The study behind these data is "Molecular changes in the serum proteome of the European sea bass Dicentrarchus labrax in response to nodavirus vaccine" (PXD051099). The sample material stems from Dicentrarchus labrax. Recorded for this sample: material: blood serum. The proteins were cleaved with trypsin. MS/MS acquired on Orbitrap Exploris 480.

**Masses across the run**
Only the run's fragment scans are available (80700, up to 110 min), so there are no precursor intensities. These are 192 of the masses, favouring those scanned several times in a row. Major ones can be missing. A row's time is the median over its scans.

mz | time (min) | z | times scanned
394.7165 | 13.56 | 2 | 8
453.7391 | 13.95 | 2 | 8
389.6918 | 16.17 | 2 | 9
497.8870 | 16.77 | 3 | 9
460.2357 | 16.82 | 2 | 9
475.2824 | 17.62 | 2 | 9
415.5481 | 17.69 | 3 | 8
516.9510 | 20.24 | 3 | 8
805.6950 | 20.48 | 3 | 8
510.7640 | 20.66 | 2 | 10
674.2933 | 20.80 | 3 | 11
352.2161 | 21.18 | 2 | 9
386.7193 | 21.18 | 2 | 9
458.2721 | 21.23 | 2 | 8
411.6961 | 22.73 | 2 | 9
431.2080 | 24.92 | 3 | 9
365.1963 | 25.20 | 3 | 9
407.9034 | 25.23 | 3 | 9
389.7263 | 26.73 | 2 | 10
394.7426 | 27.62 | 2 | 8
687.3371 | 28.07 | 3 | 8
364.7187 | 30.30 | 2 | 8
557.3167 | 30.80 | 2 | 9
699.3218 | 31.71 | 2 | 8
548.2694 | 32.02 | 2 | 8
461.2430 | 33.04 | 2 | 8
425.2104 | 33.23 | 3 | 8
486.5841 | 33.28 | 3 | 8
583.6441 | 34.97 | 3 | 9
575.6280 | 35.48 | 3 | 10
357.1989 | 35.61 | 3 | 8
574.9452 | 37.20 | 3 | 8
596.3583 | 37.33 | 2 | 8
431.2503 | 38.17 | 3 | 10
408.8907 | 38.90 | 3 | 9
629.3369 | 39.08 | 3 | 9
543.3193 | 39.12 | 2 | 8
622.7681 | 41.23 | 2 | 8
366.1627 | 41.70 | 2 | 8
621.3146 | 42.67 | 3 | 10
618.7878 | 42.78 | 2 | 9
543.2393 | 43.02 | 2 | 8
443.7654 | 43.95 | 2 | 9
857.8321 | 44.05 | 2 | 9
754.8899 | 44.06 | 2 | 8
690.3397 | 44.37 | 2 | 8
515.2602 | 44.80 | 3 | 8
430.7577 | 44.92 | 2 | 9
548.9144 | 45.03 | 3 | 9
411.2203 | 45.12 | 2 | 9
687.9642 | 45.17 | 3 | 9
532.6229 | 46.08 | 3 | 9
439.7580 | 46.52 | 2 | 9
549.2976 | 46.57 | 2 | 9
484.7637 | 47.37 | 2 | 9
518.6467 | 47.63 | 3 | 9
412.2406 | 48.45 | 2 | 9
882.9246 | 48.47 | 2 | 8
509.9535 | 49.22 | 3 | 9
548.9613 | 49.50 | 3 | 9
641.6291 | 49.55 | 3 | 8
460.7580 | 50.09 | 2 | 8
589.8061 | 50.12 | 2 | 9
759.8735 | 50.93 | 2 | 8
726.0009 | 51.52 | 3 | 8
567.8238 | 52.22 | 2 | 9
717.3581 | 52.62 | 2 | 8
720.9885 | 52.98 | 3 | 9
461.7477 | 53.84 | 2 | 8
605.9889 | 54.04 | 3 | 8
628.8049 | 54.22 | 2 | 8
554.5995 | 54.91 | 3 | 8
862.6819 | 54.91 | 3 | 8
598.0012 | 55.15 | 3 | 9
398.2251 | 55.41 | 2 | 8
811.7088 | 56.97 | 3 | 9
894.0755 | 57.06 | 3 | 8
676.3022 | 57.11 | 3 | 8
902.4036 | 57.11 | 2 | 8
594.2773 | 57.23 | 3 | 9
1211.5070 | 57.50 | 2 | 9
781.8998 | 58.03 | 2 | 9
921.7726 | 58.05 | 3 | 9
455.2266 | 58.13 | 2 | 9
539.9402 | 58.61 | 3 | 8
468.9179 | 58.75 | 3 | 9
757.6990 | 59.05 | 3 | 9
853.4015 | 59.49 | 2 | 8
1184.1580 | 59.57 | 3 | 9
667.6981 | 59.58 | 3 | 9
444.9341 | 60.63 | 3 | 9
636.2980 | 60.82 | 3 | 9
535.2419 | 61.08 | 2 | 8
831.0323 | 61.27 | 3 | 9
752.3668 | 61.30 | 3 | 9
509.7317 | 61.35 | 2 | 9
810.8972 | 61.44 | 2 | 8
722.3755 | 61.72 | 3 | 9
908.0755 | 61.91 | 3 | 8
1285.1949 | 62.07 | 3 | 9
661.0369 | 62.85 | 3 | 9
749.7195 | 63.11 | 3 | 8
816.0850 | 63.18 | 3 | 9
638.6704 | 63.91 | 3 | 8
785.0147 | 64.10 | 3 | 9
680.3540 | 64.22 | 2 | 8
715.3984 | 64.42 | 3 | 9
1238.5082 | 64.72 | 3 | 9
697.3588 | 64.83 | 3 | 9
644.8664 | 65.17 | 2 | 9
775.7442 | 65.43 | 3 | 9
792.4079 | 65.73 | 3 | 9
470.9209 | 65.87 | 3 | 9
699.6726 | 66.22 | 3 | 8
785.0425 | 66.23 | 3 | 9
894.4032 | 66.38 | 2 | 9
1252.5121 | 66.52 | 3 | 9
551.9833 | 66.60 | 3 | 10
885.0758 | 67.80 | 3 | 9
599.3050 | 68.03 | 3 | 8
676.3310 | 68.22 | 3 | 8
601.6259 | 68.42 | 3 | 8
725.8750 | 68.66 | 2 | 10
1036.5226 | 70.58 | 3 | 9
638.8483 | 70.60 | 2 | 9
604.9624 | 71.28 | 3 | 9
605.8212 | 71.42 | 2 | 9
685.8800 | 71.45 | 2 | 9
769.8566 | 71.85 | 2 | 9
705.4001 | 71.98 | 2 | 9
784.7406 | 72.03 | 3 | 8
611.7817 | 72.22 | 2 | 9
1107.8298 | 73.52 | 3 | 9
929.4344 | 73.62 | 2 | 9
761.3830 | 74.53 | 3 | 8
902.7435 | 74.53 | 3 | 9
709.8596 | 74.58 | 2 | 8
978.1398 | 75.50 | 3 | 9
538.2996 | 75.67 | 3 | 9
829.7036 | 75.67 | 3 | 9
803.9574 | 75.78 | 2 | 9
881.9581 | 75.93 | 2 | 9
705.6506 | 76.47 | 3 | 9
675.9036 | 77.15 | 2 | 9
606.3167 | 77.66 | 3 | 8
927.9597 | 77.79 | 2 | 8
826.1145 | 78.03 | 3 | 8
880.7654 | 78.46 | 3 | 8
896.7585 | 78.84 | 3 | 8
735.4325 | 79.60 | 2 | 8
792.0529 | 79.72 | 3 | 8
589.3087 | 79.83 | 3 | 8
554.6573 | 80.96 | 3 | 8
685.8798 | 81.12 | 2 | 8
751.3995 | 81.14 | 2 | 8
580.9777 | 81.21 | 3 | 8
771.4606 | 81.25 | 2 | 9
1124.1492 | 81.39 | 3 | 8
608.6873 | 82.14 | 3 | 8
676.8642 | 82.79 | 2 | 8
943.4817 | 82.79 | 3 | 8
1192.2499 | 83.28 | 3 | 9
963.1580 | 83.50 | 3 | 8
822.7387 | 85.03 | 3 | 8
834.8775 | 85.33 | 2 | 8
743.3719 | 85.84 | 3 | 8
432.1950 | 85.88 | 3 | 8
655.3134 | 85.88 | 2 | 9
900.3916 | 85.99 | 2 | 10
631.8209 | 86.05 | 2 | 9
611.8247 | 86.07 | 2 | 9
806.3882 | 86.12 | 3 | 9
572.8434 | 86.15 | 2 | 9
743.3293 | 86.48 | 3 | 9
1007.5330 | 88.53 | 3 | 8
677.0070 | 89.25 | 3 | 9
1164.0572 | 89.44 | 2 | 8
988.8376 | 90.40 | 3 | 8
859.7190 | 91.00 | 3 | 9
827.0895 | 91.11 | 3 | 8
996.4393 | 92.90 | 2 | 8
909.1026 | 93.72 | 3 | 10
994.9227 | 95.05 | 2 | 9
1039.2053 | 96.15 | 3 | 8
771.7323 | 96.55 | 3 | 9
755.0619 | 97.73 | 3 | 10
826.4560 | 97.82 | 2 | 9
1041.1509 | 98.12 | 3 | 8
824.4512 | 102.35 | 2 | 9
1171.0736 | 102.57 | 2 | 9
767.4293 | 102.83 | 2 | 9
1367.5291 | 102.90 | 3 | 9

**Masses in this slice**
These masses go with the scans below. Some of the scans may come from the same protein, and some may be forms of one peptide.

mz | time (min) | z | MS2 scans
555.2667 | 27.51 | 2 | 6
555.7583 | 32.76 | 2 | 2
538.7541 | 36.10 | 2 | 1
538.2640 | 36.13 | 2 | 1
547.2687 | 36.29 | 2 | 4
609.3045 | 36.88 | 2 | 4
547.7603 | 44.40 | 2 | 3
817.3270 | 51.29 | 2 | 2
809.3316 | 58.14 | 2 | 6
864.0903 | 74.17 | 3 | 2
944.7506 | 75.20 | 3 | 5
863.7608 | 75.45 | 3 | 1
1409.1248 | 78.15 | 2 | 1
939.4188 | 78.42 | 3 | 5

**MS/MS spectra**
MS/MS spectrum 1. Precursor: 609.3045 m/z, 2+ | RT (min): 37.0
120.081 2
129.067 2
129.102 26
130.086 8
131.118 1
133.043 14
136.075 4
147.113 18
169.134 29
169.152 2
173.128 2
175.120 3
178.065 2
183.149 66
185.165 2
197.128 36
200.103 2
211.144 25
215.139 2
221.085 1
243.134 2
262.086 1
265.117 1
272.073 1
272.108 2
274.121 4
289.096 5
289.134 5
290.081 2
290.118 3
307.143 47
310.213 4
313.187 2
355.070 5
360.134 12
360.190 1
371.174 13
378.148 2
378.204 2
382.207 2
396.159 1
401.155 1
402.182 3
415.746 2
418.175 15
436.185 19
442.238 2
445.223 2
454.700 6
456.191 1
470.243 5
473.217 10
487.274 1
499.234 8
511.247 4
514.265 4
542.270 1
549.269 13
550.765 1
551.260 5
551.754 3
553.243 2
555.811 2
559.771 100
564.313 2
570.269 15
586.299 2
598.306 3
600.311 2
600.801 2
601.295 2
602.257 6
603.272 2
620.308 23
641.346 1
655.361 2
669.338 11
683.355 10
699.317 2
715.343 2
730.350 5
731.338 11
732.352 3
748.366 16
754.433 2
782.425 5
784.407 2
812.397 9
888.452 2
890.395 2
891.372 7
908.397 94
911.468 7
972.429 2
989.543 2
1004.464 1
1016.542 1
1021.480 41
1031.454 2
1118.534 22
Annotation: 129.102 [y1-H2O], 130.086 [y1-NH3], 133.043 [imm(C(cam))], 147.113 [y1], 169.134 [a2], 183.149 [PI-CO internal], 197.128 [b2], 200.103 [QA internal], 211.144 [PI internal], 215.139 [IE-CO internal], 243.134 [IE internal], 262.086 [EC[+57.0215]-CO internal], 274.121 [IC[+57.0215] internal], 289.096 [C[+57.0215]Q internal], 289.134 [y2-H2O], 290.081 [EC[+57.0215] internal], 290.118 [y2-NH3], 307.143 [y2], 310.213 [b3], 313.187 [QAI internal], 360.134 [C[+57.0215]QA internal], 371.174 [PIC[+57.0215] internal], 402.182 [IC[+57.0215]Q internal], 418.175 [y3-H2O], 436.185 [y3], 454.700 [y7++], 470.243 [b4], 473.217 [IC[+57.0215]QA internal], 499.234 [PIC[+57.0215]Q internal], 511.247 [y8++], 549.269 [y4], 550.765 [y9-H2O++], 551.260 [y9-NH3++], 559.771 [y9++], 570.269 [PIC[+57.0215]QA internal], 598.306 [b5], 620.308 [y5], 641.346 [a6], 669.338 [b6], 683.355 [PIC[+57.0215]QAI internal], 730.350 [y6-H2O], 731.338 [y6-NH3], 748.366 [y6], 754.433 [a7], 782.425 [b7], 891.372 [y7-NH3], 908.397 [y7], 911.468 [b8], 1021.480 [y8], 1118.534 [y9]
Assignment: VPIC[+57.0215]QAIEC[+57.0215]K
Est. probability: 0.99
Source protein: Sushi domain-containing protein (A0A8C4NNZ1)

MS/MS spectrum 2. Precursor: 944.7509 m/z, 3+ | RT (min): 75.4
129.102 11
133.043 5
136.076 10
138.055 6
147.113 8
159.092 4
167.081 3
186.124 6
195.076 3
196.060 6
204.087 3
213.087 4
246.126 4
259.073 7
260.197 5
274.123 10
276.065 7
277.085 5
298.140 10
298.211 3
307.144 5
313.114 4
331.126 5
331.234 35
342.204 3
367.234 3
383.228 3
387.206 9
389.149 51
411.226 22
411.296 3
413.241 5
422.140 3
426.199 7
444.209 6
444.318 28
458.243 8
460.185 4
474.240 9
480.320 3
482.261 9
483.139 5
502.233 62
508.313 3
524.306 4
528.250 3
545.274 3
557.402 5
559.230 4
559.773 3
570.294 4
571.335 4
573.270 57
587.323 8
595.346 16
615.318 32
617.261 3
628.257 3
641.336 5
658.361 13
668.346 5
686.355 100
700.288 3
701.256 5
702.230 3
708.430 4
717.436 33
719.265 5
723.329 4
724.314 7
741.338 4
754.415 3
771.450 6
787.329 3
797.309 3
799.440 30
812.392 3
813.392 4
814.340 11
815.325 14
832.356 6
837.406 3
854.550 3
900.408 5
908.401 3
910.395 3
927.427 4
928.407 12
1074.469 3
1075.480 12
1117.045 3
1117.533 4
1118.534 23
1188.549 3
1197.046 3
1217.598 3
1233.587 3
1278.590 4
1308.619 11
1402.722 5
Relative to scan 1, the neutral mass is about 1614.64 Da heavier. The peaks in common include that scan's y1, y2, y7, y9 and y9++.
Annotation: 129.102 [y1-H2O], 133.043 [imm(C(cam))], 136.076 [imm(Y)], 147.113 [y1], 159.092 [imm(W)], 213.087 [b2-CH4SO], 259.073 [b2-H2O], 277.085 [b2], 307.144 [y2], 422.140 [b3-H2O], 502.233 [y8-H2O++], 559.773 [y9++], 908.401 [y7], 1117.045 [y19++], 1118.534 [y9], 1188.549 [y20-NH3++], 1197.046 [y20++], 1217.598 [y10], 1278.590 [y21++], 1402.722 [y12]
Assignment: EM[+15.9949]YC[+57.0215]DETGEWIGKVPIC[+57.0215]QAIEC[+57.0215]K
Est. probability: 0.90
Source protein: Sushi domain-containing protein (A0A8C4NNZ1)

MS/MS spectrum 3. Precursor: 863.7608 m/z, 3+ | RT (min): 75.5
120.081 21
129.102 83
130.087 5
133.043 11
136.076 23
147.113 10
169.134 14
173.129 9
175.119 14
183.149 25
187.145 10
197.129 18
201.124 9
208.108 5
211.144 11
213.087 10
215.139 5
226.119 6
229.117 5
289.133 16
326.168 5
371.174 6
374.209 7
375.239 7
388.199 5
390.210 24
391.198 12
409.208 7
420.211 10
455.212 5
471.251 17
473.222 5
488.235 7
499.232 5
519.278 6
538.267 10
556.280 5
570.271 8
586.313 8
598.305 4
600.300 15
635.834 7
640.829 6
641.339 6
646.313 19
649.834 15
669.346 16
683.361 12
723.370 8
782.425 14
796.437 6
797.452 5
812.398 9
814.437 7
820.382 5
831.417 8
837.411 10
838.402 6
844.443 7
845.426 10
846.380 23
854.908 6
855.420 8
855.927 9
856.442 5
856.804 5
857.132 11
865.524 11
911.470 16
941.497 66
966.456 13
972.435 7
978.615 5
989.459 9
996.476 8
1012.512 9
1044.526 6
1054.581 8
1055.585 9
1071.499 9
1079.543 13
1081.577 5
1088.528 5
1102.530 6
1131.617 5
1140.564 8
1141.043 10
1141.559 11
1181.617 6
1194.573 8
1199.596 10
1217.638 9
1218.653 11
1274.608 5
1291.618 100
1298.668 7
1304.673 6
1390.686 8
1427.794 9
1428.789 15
Relative to scan 1, the neutral mass is about 1371.67 Da heavier. Recurring here: that scan's b2, b5, b6, b7, b8 and y1.
Annotation: 120.081 [imm(F)], 129.102 [y1-H2O], 130.087 [y1-NH3], 133.043 [imm(C(cam))], 147.113 [y1], 169.134 [a2], 197.129 [b2], 371.174 [PIC[+57.0215] internal], 388.199 [C[+57.0215]KV internal], 420.211 [y4], 455.212 [PDIE internal], 473.222 [IC[+57.0215]QA internal], 499.232 [PIC[+57.0215]Q internal], 519.278 [y5], 570.271 [PIC[+57.0215]QA internal], 598.305 [b5], 600.300 [b10++], 640.829 [b11-H2O++], 646.313 [y12++], 649.834 [b11++], 669.346 [b6], 683.361 [PIC[+57.0215]QAI internal], 723.370 [y7], 782.425 [b7], 820.382 [y8-NH3], 837.411 [y8], 911.470 [b8], 966.456 [y9], 1071.499 [b9], 1079.543 [y10], 1194.573 [y11], 1199.596 [b10], 1274.608 [y12-NH3], 1291.618 [y12], 1298.668 [b11], 1390.686 [y13]
Assignment: VPIC[+57.0215]QAIEC[+57.0215]KVPDIENGFVTGDK
Est. probability: 0.98
Source protein: Sushi domain-containing protein (A0A8C4NNZ1)

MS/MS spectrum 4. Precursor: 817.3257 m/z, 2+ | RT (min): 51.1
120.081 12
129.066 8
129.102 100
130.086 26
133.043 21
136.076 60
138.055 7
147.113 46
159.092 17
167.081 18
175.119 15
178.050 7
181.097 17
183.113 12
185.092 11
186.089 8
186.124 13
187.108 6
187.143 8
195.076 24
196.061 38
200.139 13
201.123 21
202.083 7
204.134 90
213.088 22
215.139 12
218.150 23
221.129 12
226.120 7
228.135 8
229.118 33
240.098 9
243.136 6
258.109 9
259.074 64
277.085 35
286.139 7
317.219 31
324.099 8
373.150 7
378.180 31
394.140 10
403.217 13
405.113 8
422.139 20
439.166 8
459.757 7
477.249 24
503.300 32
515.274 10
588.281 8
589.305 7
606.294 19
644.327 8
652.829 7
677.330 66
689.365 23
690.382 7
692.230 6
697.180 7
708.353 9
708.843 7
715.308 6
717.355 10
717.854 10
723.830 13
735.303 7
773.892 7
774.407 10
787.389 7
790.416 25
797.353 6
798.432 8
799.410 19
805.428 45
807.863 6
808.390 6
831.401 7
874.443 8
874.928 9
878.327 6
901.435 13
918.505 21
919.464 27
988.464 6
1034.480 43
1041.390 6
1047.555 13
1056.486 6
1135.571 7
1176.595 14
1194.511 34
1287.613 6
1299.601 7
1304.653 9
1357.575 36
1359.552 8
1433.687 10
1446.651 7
Relative to scan 2, the neutral mass is about 1198.59 Da lighter. Shared peaks include that scan's b2 and y1. Moved by the same mass: scan 2's y12 to 204.134 (y2 here).
Annotation: 129.102 [y1-H2O], 130.086 [y1-NH3], 133.043 [imm(C(cam))], 136.076 [imm(Y)], 147.113 [y1], 159.092 [imm(W)], 186.124 [y2-H2O], 187.108 [y2-NH3], 204.134 [y2], 213.088 [b2-CH4SO], 259.074 [b2-H2O], 277.085 [b2], 317.219 [y3], 373.150 [GEW internal], 422.139 [b3-H2O], 503.300 [y4], 689.365 [y6], 790.416 [y7], 901.435 [y8-H2O], 1034.480 [y9], 1194.511 [y10], 1357.575 [y11]
Assignment: EM[+15.9949]YC[+57.0215]DETGEWIGK
Est. probability: 0.99
Source protein: Sushi domain-containing protein (A0A8C4NNZ1)

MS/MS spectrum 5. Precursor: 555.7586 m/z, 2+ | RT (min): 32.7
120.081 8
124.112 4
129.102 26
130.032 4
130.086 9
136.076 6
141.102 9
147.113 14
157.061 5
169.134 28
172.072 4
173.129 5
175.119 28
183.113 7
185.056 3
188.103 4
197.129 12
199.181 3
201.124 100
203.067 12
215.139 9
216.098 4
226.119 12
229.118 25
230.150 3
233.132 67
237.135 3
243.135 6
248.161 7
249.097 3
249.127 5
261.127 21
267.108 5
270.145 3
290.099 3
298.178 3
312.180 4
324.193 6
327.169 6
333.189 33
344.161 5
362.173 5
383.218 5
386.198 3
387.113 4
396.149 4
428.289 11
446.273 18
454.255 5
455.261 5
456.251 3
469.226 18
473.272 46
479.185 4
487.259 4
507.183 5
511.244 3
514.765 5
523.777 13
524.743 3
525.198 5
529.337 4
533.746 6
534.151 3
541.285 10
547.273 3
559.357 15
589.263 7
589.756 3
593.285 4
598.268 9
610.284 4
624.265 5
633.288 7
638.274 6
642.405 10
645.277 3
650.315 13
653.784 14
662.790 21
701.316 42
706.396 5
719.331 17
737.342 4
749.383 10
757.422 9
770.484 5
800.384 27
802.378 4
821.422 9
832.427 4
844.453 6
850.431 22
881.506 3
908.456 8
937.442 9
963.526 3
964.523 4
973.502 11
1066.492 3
Annotation: 175.119 [y1], 185.056 [b2-H2O], 203.067 [b2], 290.099 [b3], 333.189 [y3], 387.113 [b4-H2O], 446.273 [y4], 534.151 [b5-H2O], 559.357 [y5], 706.396 [y6], 757.422 [y7-CH4SO], 821.422 [y7], 844.453 [y8-CH4SO], 908.456 [y8]
Assignment: SN[+0.9840]SDM[+15.9949]LIGTR
Est. probability: 0.90
Source protein: Sushi domain-containing protein (A0A8C4NNZ1)

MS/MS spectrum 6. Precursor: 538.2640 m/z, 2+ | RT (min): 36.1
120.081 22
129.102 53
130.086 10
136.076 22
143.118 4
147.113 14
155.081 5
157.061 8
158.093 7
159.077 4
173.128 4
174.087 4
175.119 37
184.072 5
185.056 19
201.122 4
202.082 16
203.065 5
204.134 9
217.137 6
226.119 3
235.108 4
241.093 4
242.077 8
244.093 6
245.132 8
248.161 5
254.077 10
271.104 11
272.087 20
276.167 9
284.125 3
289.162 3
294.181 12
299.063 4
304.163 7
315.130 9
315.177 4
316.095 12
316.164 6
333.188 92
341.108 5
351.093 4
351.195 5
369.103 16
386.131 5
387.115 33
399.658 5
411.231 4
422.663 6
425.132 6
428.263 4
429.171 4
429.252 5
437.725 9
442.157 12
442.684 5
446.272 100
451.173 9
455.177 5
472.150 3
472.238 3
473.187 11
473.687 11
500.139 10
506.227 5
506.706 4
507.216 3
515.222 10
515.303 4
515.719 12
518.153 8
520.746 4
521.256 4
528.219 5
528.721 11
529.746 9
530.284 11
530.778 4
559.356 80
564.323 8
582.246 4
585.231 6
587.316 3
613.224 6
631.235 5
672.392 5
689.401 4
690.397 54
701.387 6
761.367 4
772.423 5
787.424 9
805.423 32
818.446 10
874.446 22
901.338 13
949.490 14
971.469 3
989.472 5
Compared with scan 5, the neutral mass is about 34.99 Da lighter. Recurring here: that scan's y1, y3, y4 and y5.
Annotation: 158.093 [y1-NH3], 159.077 [GT internal], 174.087 [a2], 175.119 [y1], 184.072 [b2-H2O], 185.056 [b2-NH3], 202.082 [b2], 217.137 [ML-CO internal], 245.132 [ML internal], 254.077 [b3-NH3], 271.104 [b3], 276.167 [y2], 315.177 [y3-H2O], 316.095 [S[-18.0106]DM internal], 316.164 [y3-NH3], 333.188 [y3], 369.103 [b4-NH3], 386.131 [b4], 428.263 [y4-H2O], 437.725 [y8++], 446.272 [y4], 500.139 [b5-NH3], 529.746 [prec-NH3++], 559.356 [y5], 613.224 [b6-NH3], 672.392 [y6-H2O], 690.397 [y6], 805.423 [y7], 874.446 [y8], 971.469 [y9-NH3]
Assignment: SNS[-18.0106]DMLIGTR
Est. probability: 0.85
Next best: SNSD[-18.0106]MLIGTR, 0.05
Source protein: Sushi domain-containing protein (A0A8C4NNZ1)

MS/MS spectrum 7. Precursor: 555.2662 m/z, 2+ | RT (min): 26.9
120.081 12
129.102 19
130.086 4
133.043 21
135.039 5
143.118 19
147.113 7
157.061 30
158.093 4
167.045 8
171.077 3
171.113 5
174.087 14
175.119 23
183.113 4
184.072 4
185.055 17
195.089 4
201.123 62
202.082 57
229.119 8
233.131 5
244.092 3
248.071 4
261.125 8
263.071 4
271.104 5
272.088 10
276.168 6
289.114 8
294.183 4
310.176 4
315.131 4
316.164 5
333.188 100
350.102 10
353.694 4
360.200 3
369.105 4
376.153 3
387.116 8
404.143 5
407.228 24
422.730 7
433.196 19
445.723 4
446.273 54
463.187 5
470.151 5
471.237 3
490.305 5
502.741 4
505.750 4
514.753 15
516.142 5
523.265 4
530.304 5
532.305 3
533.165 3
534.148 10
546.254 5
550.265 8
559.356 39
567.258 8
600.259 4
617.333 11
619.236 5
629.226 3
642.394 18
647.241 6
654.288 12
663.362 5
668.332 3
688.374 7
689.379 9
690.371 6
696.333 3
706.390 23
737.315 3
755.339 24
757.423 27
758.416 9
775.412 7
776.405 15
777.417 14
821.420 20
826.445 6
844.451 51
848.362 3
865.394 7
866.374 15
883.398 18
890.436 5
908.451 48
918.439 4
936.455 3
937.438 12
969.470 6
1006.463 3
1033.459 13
Against scan 5, the neutral mass is about 0.98 Da lighter. The peaks in common include scan 5's y1, y3, y4, y5, y6, y7 and y8. Moved by the same mass: scan 5's b2 to 202.082, b3 to 289.114.
Annotation: 143.118 [IG-CO internal], 158.093 [y1-NH3], 171.113 [IG internal], 174.087 [a2], 175.119 [y1], 184.072 [b2-H2O], 185.055 [b2-NH3], 202.082 [b2], 233.131 [M[+15.9949]L-CO internal], 261.125 [M[+15.9949]L internal], 263.071 [DM[+15.9949] internal], 271.104 [b3-H2O], 272.088 [b3-NH3], 276.168 [y2], 289.114 [b3], 316.164 [y3-NH3], 333.188 [y3], 350.102 [SDM[+15.9949] internal], 376.153 [DM[+15.9949]L internal], 387.116 [b4-NH3], 404.143 [b4], 445.723 [y8-H2O++], 446.273 [y4], 463.187 [SDM[+15.9949]L internal], 502.741 [y9-H2O++], 523.265 [prec-CH4SO++], 533.165 [b5-H2O], 534.148 [b5-NH3], 559.356 [y5], 600.259 [b6-CH4SO], 642.394 [y6-CH4SO], 688.374 [y6-H2O], 706.390 [y6], 757.423 [y7-CH4SO], 821.420 [y7], 844.451 [y8-CH4SO], 890.436 [y8-H2O], 908.451 [y8]
Assignment: SNSDM[+15.9949]LIGTR
Est. probability: 0.99
Source protein: Sushi domain-containing protein (A0A8C4NNZ1)

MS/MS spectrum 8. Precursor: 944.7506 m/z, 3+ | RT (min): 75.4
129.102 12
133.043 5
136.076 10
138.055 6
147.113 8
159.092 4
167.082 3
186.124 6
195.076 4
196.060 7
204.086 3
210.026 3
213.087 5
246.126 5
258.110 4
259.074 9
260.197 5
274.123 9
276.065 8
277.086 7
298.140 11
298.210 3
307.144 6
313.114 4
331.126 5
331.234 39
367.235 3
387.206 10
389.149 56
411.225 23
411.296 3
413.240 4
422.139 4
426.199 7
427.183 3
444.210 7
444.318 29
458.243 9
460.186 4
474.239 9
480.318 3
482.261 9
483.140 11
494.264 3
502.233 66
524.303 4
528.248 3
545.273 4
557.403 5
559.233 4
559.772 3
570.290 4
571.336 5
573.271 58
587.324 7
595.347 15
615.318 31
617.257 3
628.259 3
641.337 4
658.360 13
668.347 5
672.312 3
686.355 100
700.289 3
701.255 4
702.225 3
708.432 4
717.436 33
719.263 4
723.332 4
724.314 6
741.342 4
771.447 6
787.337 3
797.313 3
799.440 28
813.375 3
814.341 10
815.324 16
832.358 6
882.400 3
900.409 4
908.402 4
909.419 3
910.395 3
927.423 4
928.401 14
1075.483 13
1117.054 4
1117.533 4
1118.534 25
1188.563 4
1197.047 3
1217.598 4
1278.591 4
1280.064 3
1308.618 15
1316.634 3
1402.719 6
Same precursor as scan 2 and at about the same time. Shared peaks include that scan's y2, y7, y9, y9++, y10, y12, y20++ and y21++.
Annotation: 129.102 [y1-H2O], 133.043 [imm(C(cam))], 136.076 [imm(Y)], 147.113 [y1], 159.092 [imm(W)], 213.087 [b2-CH4SO], 259.074 [b2-H2O], 277.086 [b2], 307.144 [y2], 422.139 [b3-H2O], 559.772 [y9++], 908.402 [y7], 1118.534 [y9], 1197.047 [y20++], 1217.598 [y10], 1278.591 [y21++], 1402.719 [y12]
Assignment: EM[+15.9949]YC[+57.0215]DETGEWIGKVPIC[+57.0215]QAIEC[+57.0215]K
Est. probability: 0.90
Source protein: Sushi domain-containing protein (A0A8C4NNZ1)

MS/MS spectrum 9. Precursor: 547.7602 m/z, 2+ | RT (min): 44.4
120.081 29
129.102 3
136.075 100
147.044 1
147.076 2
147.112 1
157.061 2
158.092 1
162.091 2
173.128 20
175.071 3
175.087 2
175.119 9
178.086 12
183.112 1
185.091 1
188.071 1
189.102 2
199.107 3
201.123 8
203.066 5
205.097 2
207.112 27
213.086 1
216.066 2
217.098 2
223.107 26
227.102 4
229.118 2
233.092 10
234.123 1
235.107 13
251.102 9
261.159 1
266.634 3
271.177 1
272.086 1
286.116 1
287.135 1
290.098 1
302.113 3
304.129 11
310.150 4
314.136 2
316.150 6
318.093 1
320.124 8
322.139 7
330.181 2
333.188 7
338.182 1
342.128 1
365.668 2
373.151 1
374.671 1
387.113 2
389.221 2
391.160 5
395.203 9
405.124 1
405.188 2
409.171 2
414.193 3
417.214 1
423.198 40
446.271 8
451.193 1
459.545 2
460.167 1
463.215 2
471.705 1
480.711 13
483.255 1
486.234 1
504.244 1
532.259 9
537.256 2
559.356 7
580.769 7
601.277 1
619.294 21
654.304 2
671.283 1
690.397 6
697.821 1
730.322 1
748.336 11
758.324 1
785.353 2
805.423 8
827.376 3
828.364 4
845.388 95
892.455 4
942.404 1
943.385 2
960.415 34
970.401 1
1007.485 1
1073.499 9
Against scan 5, the neutral mass is about 16.00 Da lighter. The peaks in common include scan 5's b2, b3, y1, y3, y4 and y5. Moved by the same mass: scan 5's y6 to 690.397, y7 to 805.423, y8 to 892.455.
Annotation: 158.092 [y1-NH3], 175.071 [a2], 175.119 [y1], 203.066 [b2], 271.177 [y5-H2O++], 272.086 [b3-H2O], 290.098 [b3], 333.188 [y3], 387.113 [b4-H2O], 405.124 [b4], 446.271 [y4], 504.244 [y9++], 559.356 [y5], 690.397 [y6], 805.423 [y7], 892.455 [y8], 1007.485 [y9]
Assignment: SN[+0.9840]SDMLIGTR
Est. probability: 0.90
Source protein: Sushi domain-containing protein (A0A8C4NNZ1)

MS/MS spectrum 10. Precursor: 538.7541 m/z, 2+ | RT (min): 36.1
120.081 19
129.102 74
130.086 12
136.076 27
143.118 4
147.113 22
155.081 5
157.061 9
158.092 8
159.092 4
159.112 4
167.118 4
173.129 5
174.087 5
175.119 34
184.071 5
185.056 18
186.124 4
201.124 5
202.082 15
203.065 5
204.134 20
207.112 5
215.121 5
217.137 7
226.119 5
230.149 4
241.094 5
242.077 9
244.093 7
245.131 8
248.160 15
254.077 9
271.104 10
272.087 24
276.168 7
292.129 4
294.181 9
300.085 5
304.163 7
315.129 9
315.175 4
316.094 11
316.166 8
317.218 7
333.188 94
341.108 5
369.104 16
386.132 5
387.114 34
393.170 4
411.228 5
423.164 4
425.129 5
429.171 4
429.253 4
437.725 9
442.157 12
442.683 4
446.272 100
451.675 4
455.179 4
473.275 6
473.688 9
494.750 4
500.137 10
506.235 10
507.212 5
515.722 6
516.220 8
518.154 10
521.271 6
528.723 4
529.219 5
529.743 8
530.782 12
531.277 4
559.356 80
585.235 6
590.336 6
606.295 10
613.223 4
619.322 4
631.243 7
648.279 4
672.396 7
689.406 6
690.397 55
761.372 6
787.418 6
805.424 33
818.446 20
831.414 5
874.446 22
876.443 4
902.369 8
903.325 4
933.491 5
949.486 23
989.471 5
Against scan 6, the neutral mass is about 0.98 Da heavier. Shared peaks include scan 6's y1, y2, y3, y4, y5, y6 and y7. Shifted by that mass: that scan's b3 to 272.087, b4 to 387.114.
Annotation: 157.061 [a2], 158.092 [y1-NH3], 175.119 [y1], 185.056 [b2], 203.065 [SD internal], 217.137 [ML-CO internal], 244.093 [a3], 245.131 [ML internal], 254.077 [b3-H2O], 272.087 [b3], 276.168 [y2], 300.085 [N[-17.0265]SD internal], 315.175 [y3-H2O], 333.188 [y3], 369.104 [b4-H2O], 387.114 [b4], 437.725 [y8-H2O++], 446.272 [y4], 518.154 [b5], 559.356 [y5], 613.223 [b6-H2O], 631.243 [b6], 690.397 [y6], 787.418 [y7-H2O], 805.424 [y7], 874.446 [y8-H2O], 989.471 [y9]
Assignment: SN[-17.0265]SDMLIGTR
Est. probability: 0.65
Source protein: Sushi domain-containing protein (A0A8C4NNZ1), if the peptide is right

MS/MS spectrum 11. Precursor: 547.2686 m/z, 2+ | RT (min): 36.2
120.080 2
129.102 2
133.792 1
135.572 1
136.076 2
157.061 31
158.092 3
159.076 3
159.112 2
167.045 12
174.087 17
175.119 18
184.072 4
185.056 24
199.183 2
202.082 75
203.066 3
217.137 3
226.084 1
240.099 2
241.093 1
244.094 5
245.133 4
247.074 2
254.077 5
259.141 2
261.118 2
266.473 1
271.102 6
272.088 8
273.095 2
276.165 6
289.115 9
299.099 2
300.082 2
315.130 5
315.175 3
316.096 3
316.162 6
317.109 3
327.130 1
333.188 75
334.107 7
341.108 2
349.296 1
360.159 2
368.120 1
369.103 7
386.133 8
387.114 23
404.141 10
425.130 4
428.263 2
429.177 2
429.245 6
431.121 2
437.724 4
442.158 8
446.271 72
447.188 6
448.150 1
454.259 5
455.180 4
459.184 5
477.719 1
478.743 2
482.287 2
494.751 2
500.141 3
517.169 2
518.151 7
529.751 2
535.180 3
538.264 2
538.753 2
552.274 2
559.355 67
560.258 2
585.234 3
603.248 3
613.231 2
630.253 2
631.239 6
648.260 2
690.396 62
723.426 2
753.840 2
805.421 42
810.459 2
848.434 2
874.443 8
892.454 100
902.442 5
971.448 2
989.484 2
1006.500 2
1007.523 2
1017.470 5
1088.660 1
Relative to scan 9, this peptide measures about 0.98 Da lighter. The peaks in common include that scan's y1, y3, y4, y5, y6, y7 and y8. Shifted by that mass: that scan's b2 to 202.082, b3 to 289.115, b4 to 404.141, y9 to 1006.500.
Annotation: 158.092 [y1-NH3], 159.076 [GT internal], 174.087 [a2], 175.119 [y1], 184.072 [b2-H2O], 185.056 [b2-NH3], 202.082 [b2], 203.066 [SD internal], 217.137 [ML-CO internal], 245.133 [ML internal], 247.074 [DM internal], 259.141 [y2-NH3], 261.118 [a3], 271.102 [b3-H2O], 272.088 [b3-NH3], 276.165 [y2], 289.115 [b3], 299.099 [NSD-H2O internal], 315.175 [y3-H2O], 316.096 [SDM-H2O internal], 316.162 [y3-NH3], 317.109 [NSD internal], 333.188 [y3], 334.107 [SDM internal], 360.159 [DML internal], 386.133 [b4-H2O], 387.114 [b4-NH3], 404.141 [b4], 428.263 [y4-H2O], 429.245 [y4-NH3], 437.724 [y8-H2O++], 446.271 [y4], 447.188 [SDML internal], 448.150 [NSDM internal], 494.751 [y9-H2O++], 517.169 [b5-H2O], 518.151 [b5-NH3], 535.180 [b5], 538.264 [prec-H2O++], 538.753 [prec-NH3++], 559.355 [y5], 630.253 [b6-H2O], 631.239 [b6-NH3], 648.260 [b6], 690.396 [y6], 805.421 [y7], 874.443 [y8-H2O], 892.454 [y8], 1006.500 [y9]
Assignment: SNSDMLIGTR
Est. probability: 0.99
Source protein: Sushi domain-containing protein (A0A8C4NNZ1)

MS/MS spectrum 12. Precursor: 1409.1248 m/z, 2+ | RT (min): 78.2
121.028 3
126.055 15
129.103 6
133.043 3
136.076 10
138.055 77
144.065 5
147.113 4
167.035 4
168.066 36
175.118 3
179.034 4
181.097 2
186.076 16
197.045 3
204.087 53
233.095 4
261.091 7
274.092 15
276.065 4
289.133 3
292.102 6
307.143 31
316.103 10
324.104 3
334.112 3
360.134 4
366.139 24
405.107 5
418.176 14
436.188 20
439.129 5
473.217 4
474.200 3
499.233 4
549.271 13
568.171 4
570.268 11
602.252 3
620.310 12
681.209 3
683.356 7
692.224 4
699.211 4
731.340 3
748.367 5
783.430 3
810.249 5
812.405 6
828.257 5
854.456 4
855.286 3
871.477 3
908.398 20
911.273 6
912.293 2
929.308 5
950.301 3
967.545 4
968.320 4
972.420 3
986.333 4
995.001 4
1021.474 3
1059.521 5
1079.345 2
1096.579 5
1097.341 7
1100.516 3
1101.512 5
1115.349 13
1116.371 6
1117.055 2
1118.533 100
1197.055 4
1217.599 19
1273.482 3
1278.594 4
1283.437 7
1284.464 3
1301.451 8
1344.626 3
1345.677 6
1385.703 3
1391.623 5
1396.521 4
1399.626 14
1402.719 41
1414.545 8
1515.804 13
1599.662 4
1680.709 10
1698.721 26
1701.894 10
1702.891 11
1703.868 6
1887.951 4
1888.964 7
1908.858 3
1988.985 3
Annotation: 129.103 [y1-H2O], 133.043 [imm(C(cam))], 136.076 [imm(Y)], 147.113 [y1], 233.095 [a2], 261.091 [b2], 276.065 [C[+57.0215]D internal], 289.133 [y2-H2O], 307.143 [y2], 324.104 [YC[+57.0215] internal], 360.134 [C[+57.0215]QA internal], 405.107 [C[+57.0215]DE internal], 418.176 [y3-H2O], 436.188 [y3], 439.129 [YC[+57.0215]D internal], 473.217 [IC[+57.0215]QA internal], 474.200 [TGEW internal], 499.233 [PIC[+57.0215]Q internal], 549.271 [y4], 568.171 [YC[+57.0215]DE internal], 570.268 [PIC[+57.0215]QA internal], 620.310 [y5], 681.209 [b5-H2O], 683.356 [PIC[+57.0215]QAI internal], 699.211 [b5], 731.340 [y6-NH3], 748.367 [y6], 810.249 [b6-H2O], 828.257 [b6], 908.398 [y7], 929.308 [b7], 968.320 [b8-H2O], 986.333 [b8], 995.001 [y17++], 1021.474 [y8], 1059.521 [y18++], 1097.341 [b9-H2O], 1100.516 [y9-H2O], 1101.512 [y9-NH3], 1117.055 [y19++], 1118.533 [y9], 1197.055 [y20++], 1217.599 [y10], 1278.594 [y21++], 1283.437 [b10-H2O], 1301.451 [b10], 1385.703 [y12-NH3], 1396.521 [b11-H2O], 1399.626 [prec-H2O++], 1402.719 [y12], 1414.545 [b11], 1515.804 [y13], 1599.662 [b13], 1680.709 [b14-H2O], 1698.721 [b14], 1701.894 [y14], 1702.891 [y14 isotope], 1887.951 [y16], 1888.964 [y16 isotope], 1908.858 [b16], 1988.985 [y17]
Assignment: EMYC[+57.0215]DETGEWIGKVPIC[+57.0215]QAIEC[+57.0215]K picked at isotope +1
Est. probability: 0.99
Source protein: Sushi domain-containing protein (A0A8C4NNZ1)

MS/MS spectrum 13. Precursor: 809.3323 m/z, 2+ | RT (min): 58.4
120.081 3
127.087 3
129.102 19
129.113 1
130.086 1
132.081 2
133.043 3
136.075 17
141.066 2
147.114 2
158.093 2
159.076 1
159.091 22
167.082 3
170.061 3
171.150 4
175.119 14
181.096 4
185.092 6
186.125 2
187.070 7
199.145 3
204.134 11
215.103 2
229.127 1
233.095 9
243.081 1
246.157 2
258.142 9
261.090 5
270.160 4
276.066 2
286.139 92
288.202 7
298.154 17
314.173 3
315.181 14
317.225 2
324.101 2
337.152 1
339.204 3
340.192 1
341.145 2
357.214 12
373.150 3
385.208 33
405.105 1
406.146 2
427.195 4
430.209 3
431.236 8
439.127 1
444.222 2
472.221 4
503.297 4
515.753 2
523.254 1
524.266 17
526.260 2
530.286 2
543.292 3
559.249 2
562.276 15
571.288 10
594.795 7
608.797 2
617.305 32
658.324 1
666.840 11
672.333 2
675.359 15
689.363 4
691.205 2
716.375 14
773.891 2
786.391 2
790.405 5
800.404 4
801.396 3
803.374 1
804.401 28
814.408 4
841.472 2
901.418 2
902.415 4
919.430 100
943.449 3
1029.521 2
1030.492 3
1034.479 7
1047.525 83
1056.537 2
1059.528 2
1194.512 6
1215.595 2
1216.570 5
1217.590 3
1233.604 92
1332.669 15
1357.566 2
Compared with scan 4, the neutral mass is about 15.99 Da lighter. The peaks in common include scan 4's y1, y2, y4, y6, y7, y9, y10 and y11.
Annotation: 129.102 [y1-H2O], 130.086 [y1-NH3], 133.043 [imm(C(cam))], 136.075 [imm(Y)], 147.114 [y1], 159.091 [imm(W)], 186.125 [y2-H2O], 204.134 [y2], 233.095 [a2], 243.081 [b2-H2O], 261.090 [b2], 406.146 [b3-H2O], 503.297 [y4], 672.333 [y6-NH3], 689.363 [y6], 790.405 [y7], 902.415 [y8-NH3], 1034.479 [y9], 1194.512 [y10], 1357.566 [y11]
Assignment: EMYC[+57.0215]DETGEWIGK
Est. probability: 0.90
Source protein: Sushi domain-containing protein (A0A8C4NNZ1)

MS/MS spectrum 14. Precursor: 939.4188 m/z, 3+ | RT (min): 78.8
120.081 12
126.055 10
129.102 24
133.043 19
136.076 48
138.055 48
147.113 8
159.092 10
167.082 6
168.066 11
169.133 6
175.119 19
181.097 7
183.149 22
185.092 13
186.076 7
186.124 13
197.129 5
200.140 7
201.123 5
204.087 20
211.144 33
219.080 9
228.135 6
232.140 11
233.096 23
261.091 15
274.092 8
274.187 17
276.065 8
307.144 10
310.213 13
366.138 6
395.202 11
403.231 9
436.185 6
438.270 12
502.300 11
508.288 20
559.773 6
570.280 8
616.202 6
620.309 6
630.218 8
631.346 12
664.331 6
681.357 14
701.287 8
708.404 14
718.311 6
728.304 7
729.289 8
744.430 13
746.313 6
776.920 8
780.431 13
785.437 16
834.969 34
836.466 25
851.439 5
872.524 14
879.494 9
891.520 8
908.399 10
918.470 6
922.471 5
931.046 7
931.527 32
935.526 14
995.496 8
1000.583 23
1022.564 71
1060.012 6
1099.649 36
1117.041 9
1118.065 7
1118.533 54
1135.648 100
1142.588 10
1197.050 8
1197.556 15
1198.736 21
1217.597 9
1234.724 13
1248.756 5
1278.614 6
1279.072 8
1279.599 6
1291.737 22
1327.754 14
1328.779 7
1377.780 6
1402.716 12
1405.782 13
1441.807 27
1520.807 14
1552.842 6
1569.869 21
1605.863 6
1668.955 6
Relative to scan 8, the neutral mass is about 16.00 Da lighter. The peaks in common include that scan's y1, y2, y7, y9, y9++, y10, y12 and y20++. Shifted by that mass: scan 8's b2 to 261.091.
Annotation: 129.102 [y1-H2O], 133.043 [imm(C(cam))], 136.076 [imm(Y)], 147.113 [y1], 159.092 [imm(W)], 233.096 [a2], 261.091 [b2], 307.144 [y2], 436.185 [y3], 559.773 [y9++], 620.309 [y5], 851.439 [y14++], 908.399 [y7], 1117.041 [y19++], 1118.533 [y9], 1197.050 [y20++], 1197.556 [y20++ isotope], 1217.597 [y10], 1402.716 [y12]
Assignment: EMYC[+57.0215]DETGEWIGKVPIC[+57.0215]QAIEC[+57.0215]K
Est. probability: 0.99
Source protein: Sushi domain-containing protein (A0A8C4NNZ1)

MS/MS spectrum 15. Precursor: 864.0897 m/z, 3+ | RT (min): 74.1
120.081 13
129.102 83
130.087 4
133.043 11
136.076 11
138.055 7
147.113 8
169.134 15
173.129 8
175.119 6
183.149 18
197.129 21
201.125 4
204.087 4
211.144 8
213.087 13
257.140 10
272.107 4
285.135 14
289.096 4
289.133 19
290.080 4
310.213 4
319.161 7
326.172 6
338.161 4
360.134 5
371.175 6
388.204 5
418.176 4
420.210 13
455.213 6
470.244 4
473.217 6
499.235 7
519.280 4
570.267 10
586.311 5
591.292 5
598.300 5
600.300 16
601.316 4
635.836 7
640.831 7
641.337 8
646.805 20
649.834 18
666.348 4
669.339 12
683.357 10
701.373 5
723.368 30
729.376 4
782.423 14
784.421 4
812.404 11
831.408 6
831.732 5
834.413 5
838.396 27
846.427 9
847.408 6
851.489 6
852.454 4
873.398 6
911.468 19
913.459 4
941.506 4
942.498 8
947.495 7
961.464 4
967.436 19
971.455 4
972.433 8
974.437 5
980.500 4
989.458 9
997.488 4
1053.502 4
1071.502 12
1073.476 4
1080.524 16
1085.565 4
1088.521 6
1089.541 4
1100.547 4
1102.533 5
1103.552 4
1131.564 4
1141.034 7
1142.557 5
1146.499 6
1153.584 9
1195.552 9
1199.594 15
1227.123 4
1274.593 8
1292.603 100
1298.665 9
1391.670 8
Compared with scan 3, this peptide measures about 0.99 Da heavier. The peaks in common include that scan's b10, b10++, b11, b11++, y1, y4, y5 and y7. Shifted by that mass: scan 3's y8 to 838.396, y9 to 967.436, y10 to 1080.524, y11 to 1195.552, y12 to 1292.603.
Annotation: 120.081 [imm(F)], 129.102 [y1-H2O], 130.087 [y1-NH3], 133.043 [imm(C(cam))], 147.113 [y1], 169.134 [a2], 173.129 [VT-CO internal], 183.149 [PI-CO internal], 197.129 [b2], 201.125 [VT internal], 211.144 [PI internal], 213.087 [PD internal], 289.096 [C[+57.0215]Q internal], 289.133 [C[+57.0215]K internal], 290.080 [EC[+57.0215] internal], 310.213 [b3], 319.161 [y3], 326.172 [PDI internal], 360.134 [C[+57.0215]QA internal], 371.175 [PIC[+57.0215] internal], 388.204 [C[+57.0215]KV internal], 418.176 [EC[+57.0215]K internal], 420.210 [y4], 455.213 [PDIE internal], 470.244 [b4], 473.217 [IC[+57.0215]QA internal], 499.235 [PIC[+57.0215]Q internal], 519.280 [y5], 570.267 [PIC[+57.0215]QA internal], 591.292 [b10-H2O++], 598.300 [b5], 600.300 [b10++], 640.831 [b11-H2O++], 641.337 [b11-H2O++ isotope], 646.805 [y12++], 649.834 [b11++], 666.348 [y6], 669.339 [b6], 683.357 [PIC[+57.0215]QAI internal], 723.368 [y7], 782.423 [b7], 838.396 [y8], 911.468 [b8], 961.464 [y17++], 967.436 [y9], 1071.502 [b9], 1080.524 [y10], 1141.034 [y20++], 1195.552 [y11], 1199.594 [b10], 1274.593 [y12-H2O], 1292.603 [y12], 1298.665 [b11], 1391.670 [y13]
Assignment: VPIC[+57.0215]QAIEC[+57.0215]KVPDIEN[+0.9840]GFVTGDK
Est. probability: 0.90
Next best: PVIC[+57.0215]QAIEC[+57.0215]KVPDIEN[+0.9840]GFVTGDK, 0.05
Source protein: Sushi domain-containing protein (A0A8C4NNZ1)

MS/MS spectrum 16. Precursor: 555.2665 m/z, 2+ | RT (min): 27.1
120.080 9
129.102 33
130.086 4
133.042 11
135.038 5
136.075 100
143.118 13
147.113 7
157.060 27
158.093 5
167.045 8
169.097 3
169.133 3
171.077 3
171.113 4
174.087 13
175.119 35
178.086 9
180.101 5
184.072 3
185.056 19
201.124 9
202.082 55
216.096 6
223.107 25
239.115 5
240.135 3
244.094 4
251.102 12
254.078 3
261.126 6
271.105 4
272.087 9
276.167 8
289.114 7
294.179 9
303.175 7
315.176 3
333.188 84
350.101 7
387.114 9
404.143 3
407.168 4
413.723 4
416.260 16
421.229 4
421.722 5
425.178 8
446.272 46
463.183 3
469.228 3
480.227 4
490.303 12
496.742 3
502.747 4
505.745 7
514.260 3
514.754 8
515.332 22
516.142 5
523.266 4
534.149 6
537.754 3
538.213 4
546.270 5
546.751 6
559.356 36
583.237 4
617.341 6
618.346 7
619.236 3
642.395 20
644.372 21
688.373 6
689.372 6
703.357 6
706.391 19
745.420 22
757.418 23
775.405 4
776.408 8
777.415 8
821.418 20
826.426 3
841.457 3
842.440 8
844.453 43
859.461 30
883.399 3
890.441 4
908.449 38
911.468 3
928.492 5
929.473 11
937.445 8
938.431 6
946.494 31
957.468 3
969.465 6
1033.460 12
The same precursor as scan 7 and at about the same time. Recurring here: scan 7's y1, y2, y3, y4, y5, y6, y7 and y8.
Annotation: 158.093 [y1-NH3], 174.087 [a2], 175.119 [y1], 184.072 [b2-H2O], 185.056 [b2-NH3], 202.082 [b2], 271.105 [b3-H2O], 272.087 [b3-NH3], 276.167 [y2], 289.114 [b3], 315.176 [y3-H2O], 333.188 [y3], 350.101 [SDM[+15.9949] internal], 387.114 [b4-NH3], 404.143 [b4], 446.272 [y4], 463.183 [SDM[+15.9949]L internal], 502.747 [y9-H2O++], 523.266 [prec-CH4SO++], 534.149 [b5-NH3], 546.751 [prec-NH3++], 559.356 [y5], 642.395 [y6-CH4SO], 689.372 [y6-NH3], 706.391 [y6], 757.418 [y7-CH4SO], 821.418 [y7], 844.453 [y8-CH4SO], 890.441 [y8-H2O], 908.449 [y8]
Assignment: SNSDM[+15.9949]LIGTR
Est. probability: 0.99
Source protein: Sushi domain-containing protein (A0A8C4NNZ1)
Looks chimeric with: YSNTEVLQR, 2+, precursor 555.28. Ions: 251.102 [b2], 416.260 [y3], 515.332 [y4], 644.372 [y5], 745.420 [y6], 859.461 [y7], 946.494 [y8]

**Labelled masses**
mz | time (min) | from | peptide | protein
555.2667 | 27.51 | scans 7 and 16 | SNSDM[+15.9949]LIGTR | Sushi domain-containing protein (A0A8C4NNZ1)
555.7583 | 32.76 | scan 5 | SN[+0.9840]SDM[+15.9949]LIGTR | Sushi domain-containing protein (A0A8C4NNZ1)
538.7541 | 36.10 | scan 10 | SN[-17.0265]SDMLIGTR (uncertain) | Sushi domain-containing protein (A0A8C4NNZ1), if the peptide is right
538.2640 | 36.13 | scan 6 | SNS[-18.0106]DMLIGTR (site uncertain) | Sushi domain-containing protein (A0A8C4NNZ1)
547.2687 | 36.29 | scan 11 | SNSDMLIGTR | Sushi domain-containing protein (A0A8C4NNZ1)
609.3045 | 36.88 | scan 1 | VPIC[+57.0215]QAIEC[+57.0215]K | Sushi domain-containing protein (A0A8C4NNZ1)
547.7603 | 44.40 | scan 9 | SN[+0.9840]SDMLIGTR | Sushi domain-containing protein (A0A8C4NNZ1)
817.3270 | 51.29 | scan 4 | EM[+15.9949]YC[+57.0215]DETGEWIGK | Sushi domain-containing protein (A0A8C4NNZ1)
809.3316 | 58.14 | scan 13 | EMYC[+57.0215]DETGEWIGK | Sushi domain-containing protein (A0A8C4NNZ1)
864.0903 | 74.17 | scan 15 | VPIC[+57.0215]QAIEC[+57.0215]KVPDIEN[+0.9840]GFVTGDK | Sushi domain-containing protein (A0A8C4NNZ1)
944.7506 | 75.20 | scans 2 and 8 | EM[+15.9949]YC[+57.0215]DETGEWIGKVPIC[+57.0215]QAIEC[+57.0215]K | Sushi domain-containing protein (A0A8C4NNZ1)
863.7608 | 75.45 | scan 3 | VPIC[+57.0215]QAIEC[+57.0215]KVPDIENGFVTGDK | Sushi domain-containing protein (A0A8C4NNZ1)
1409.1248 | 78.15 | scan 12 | EMYC[+57.0215]DETGEWIGKVPIC[+57.0215]QAIEC[+57.0215]K picked at isotope +1 | Sushi domain-containing protein (A0A8C4NNZ1)
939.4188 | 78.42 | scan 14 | EMYC[+57.0215]DETGEWIGKVPIC[+57.0215]QAIEC[+57.0215]K | Sushi domain-containing protein (A0A8C4NNZ1)

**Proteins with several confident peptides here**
- Scans 1, 2, 3, 4, 5, 6, 7, 8, 9, 11, 12, 13, 14, 15 and 16: 5 peptides of Sushi domain-containing protein (A0A8C4NNZ1). These scans cover residues 179-224 of its 1129 residues. Scan 10 may belong here too.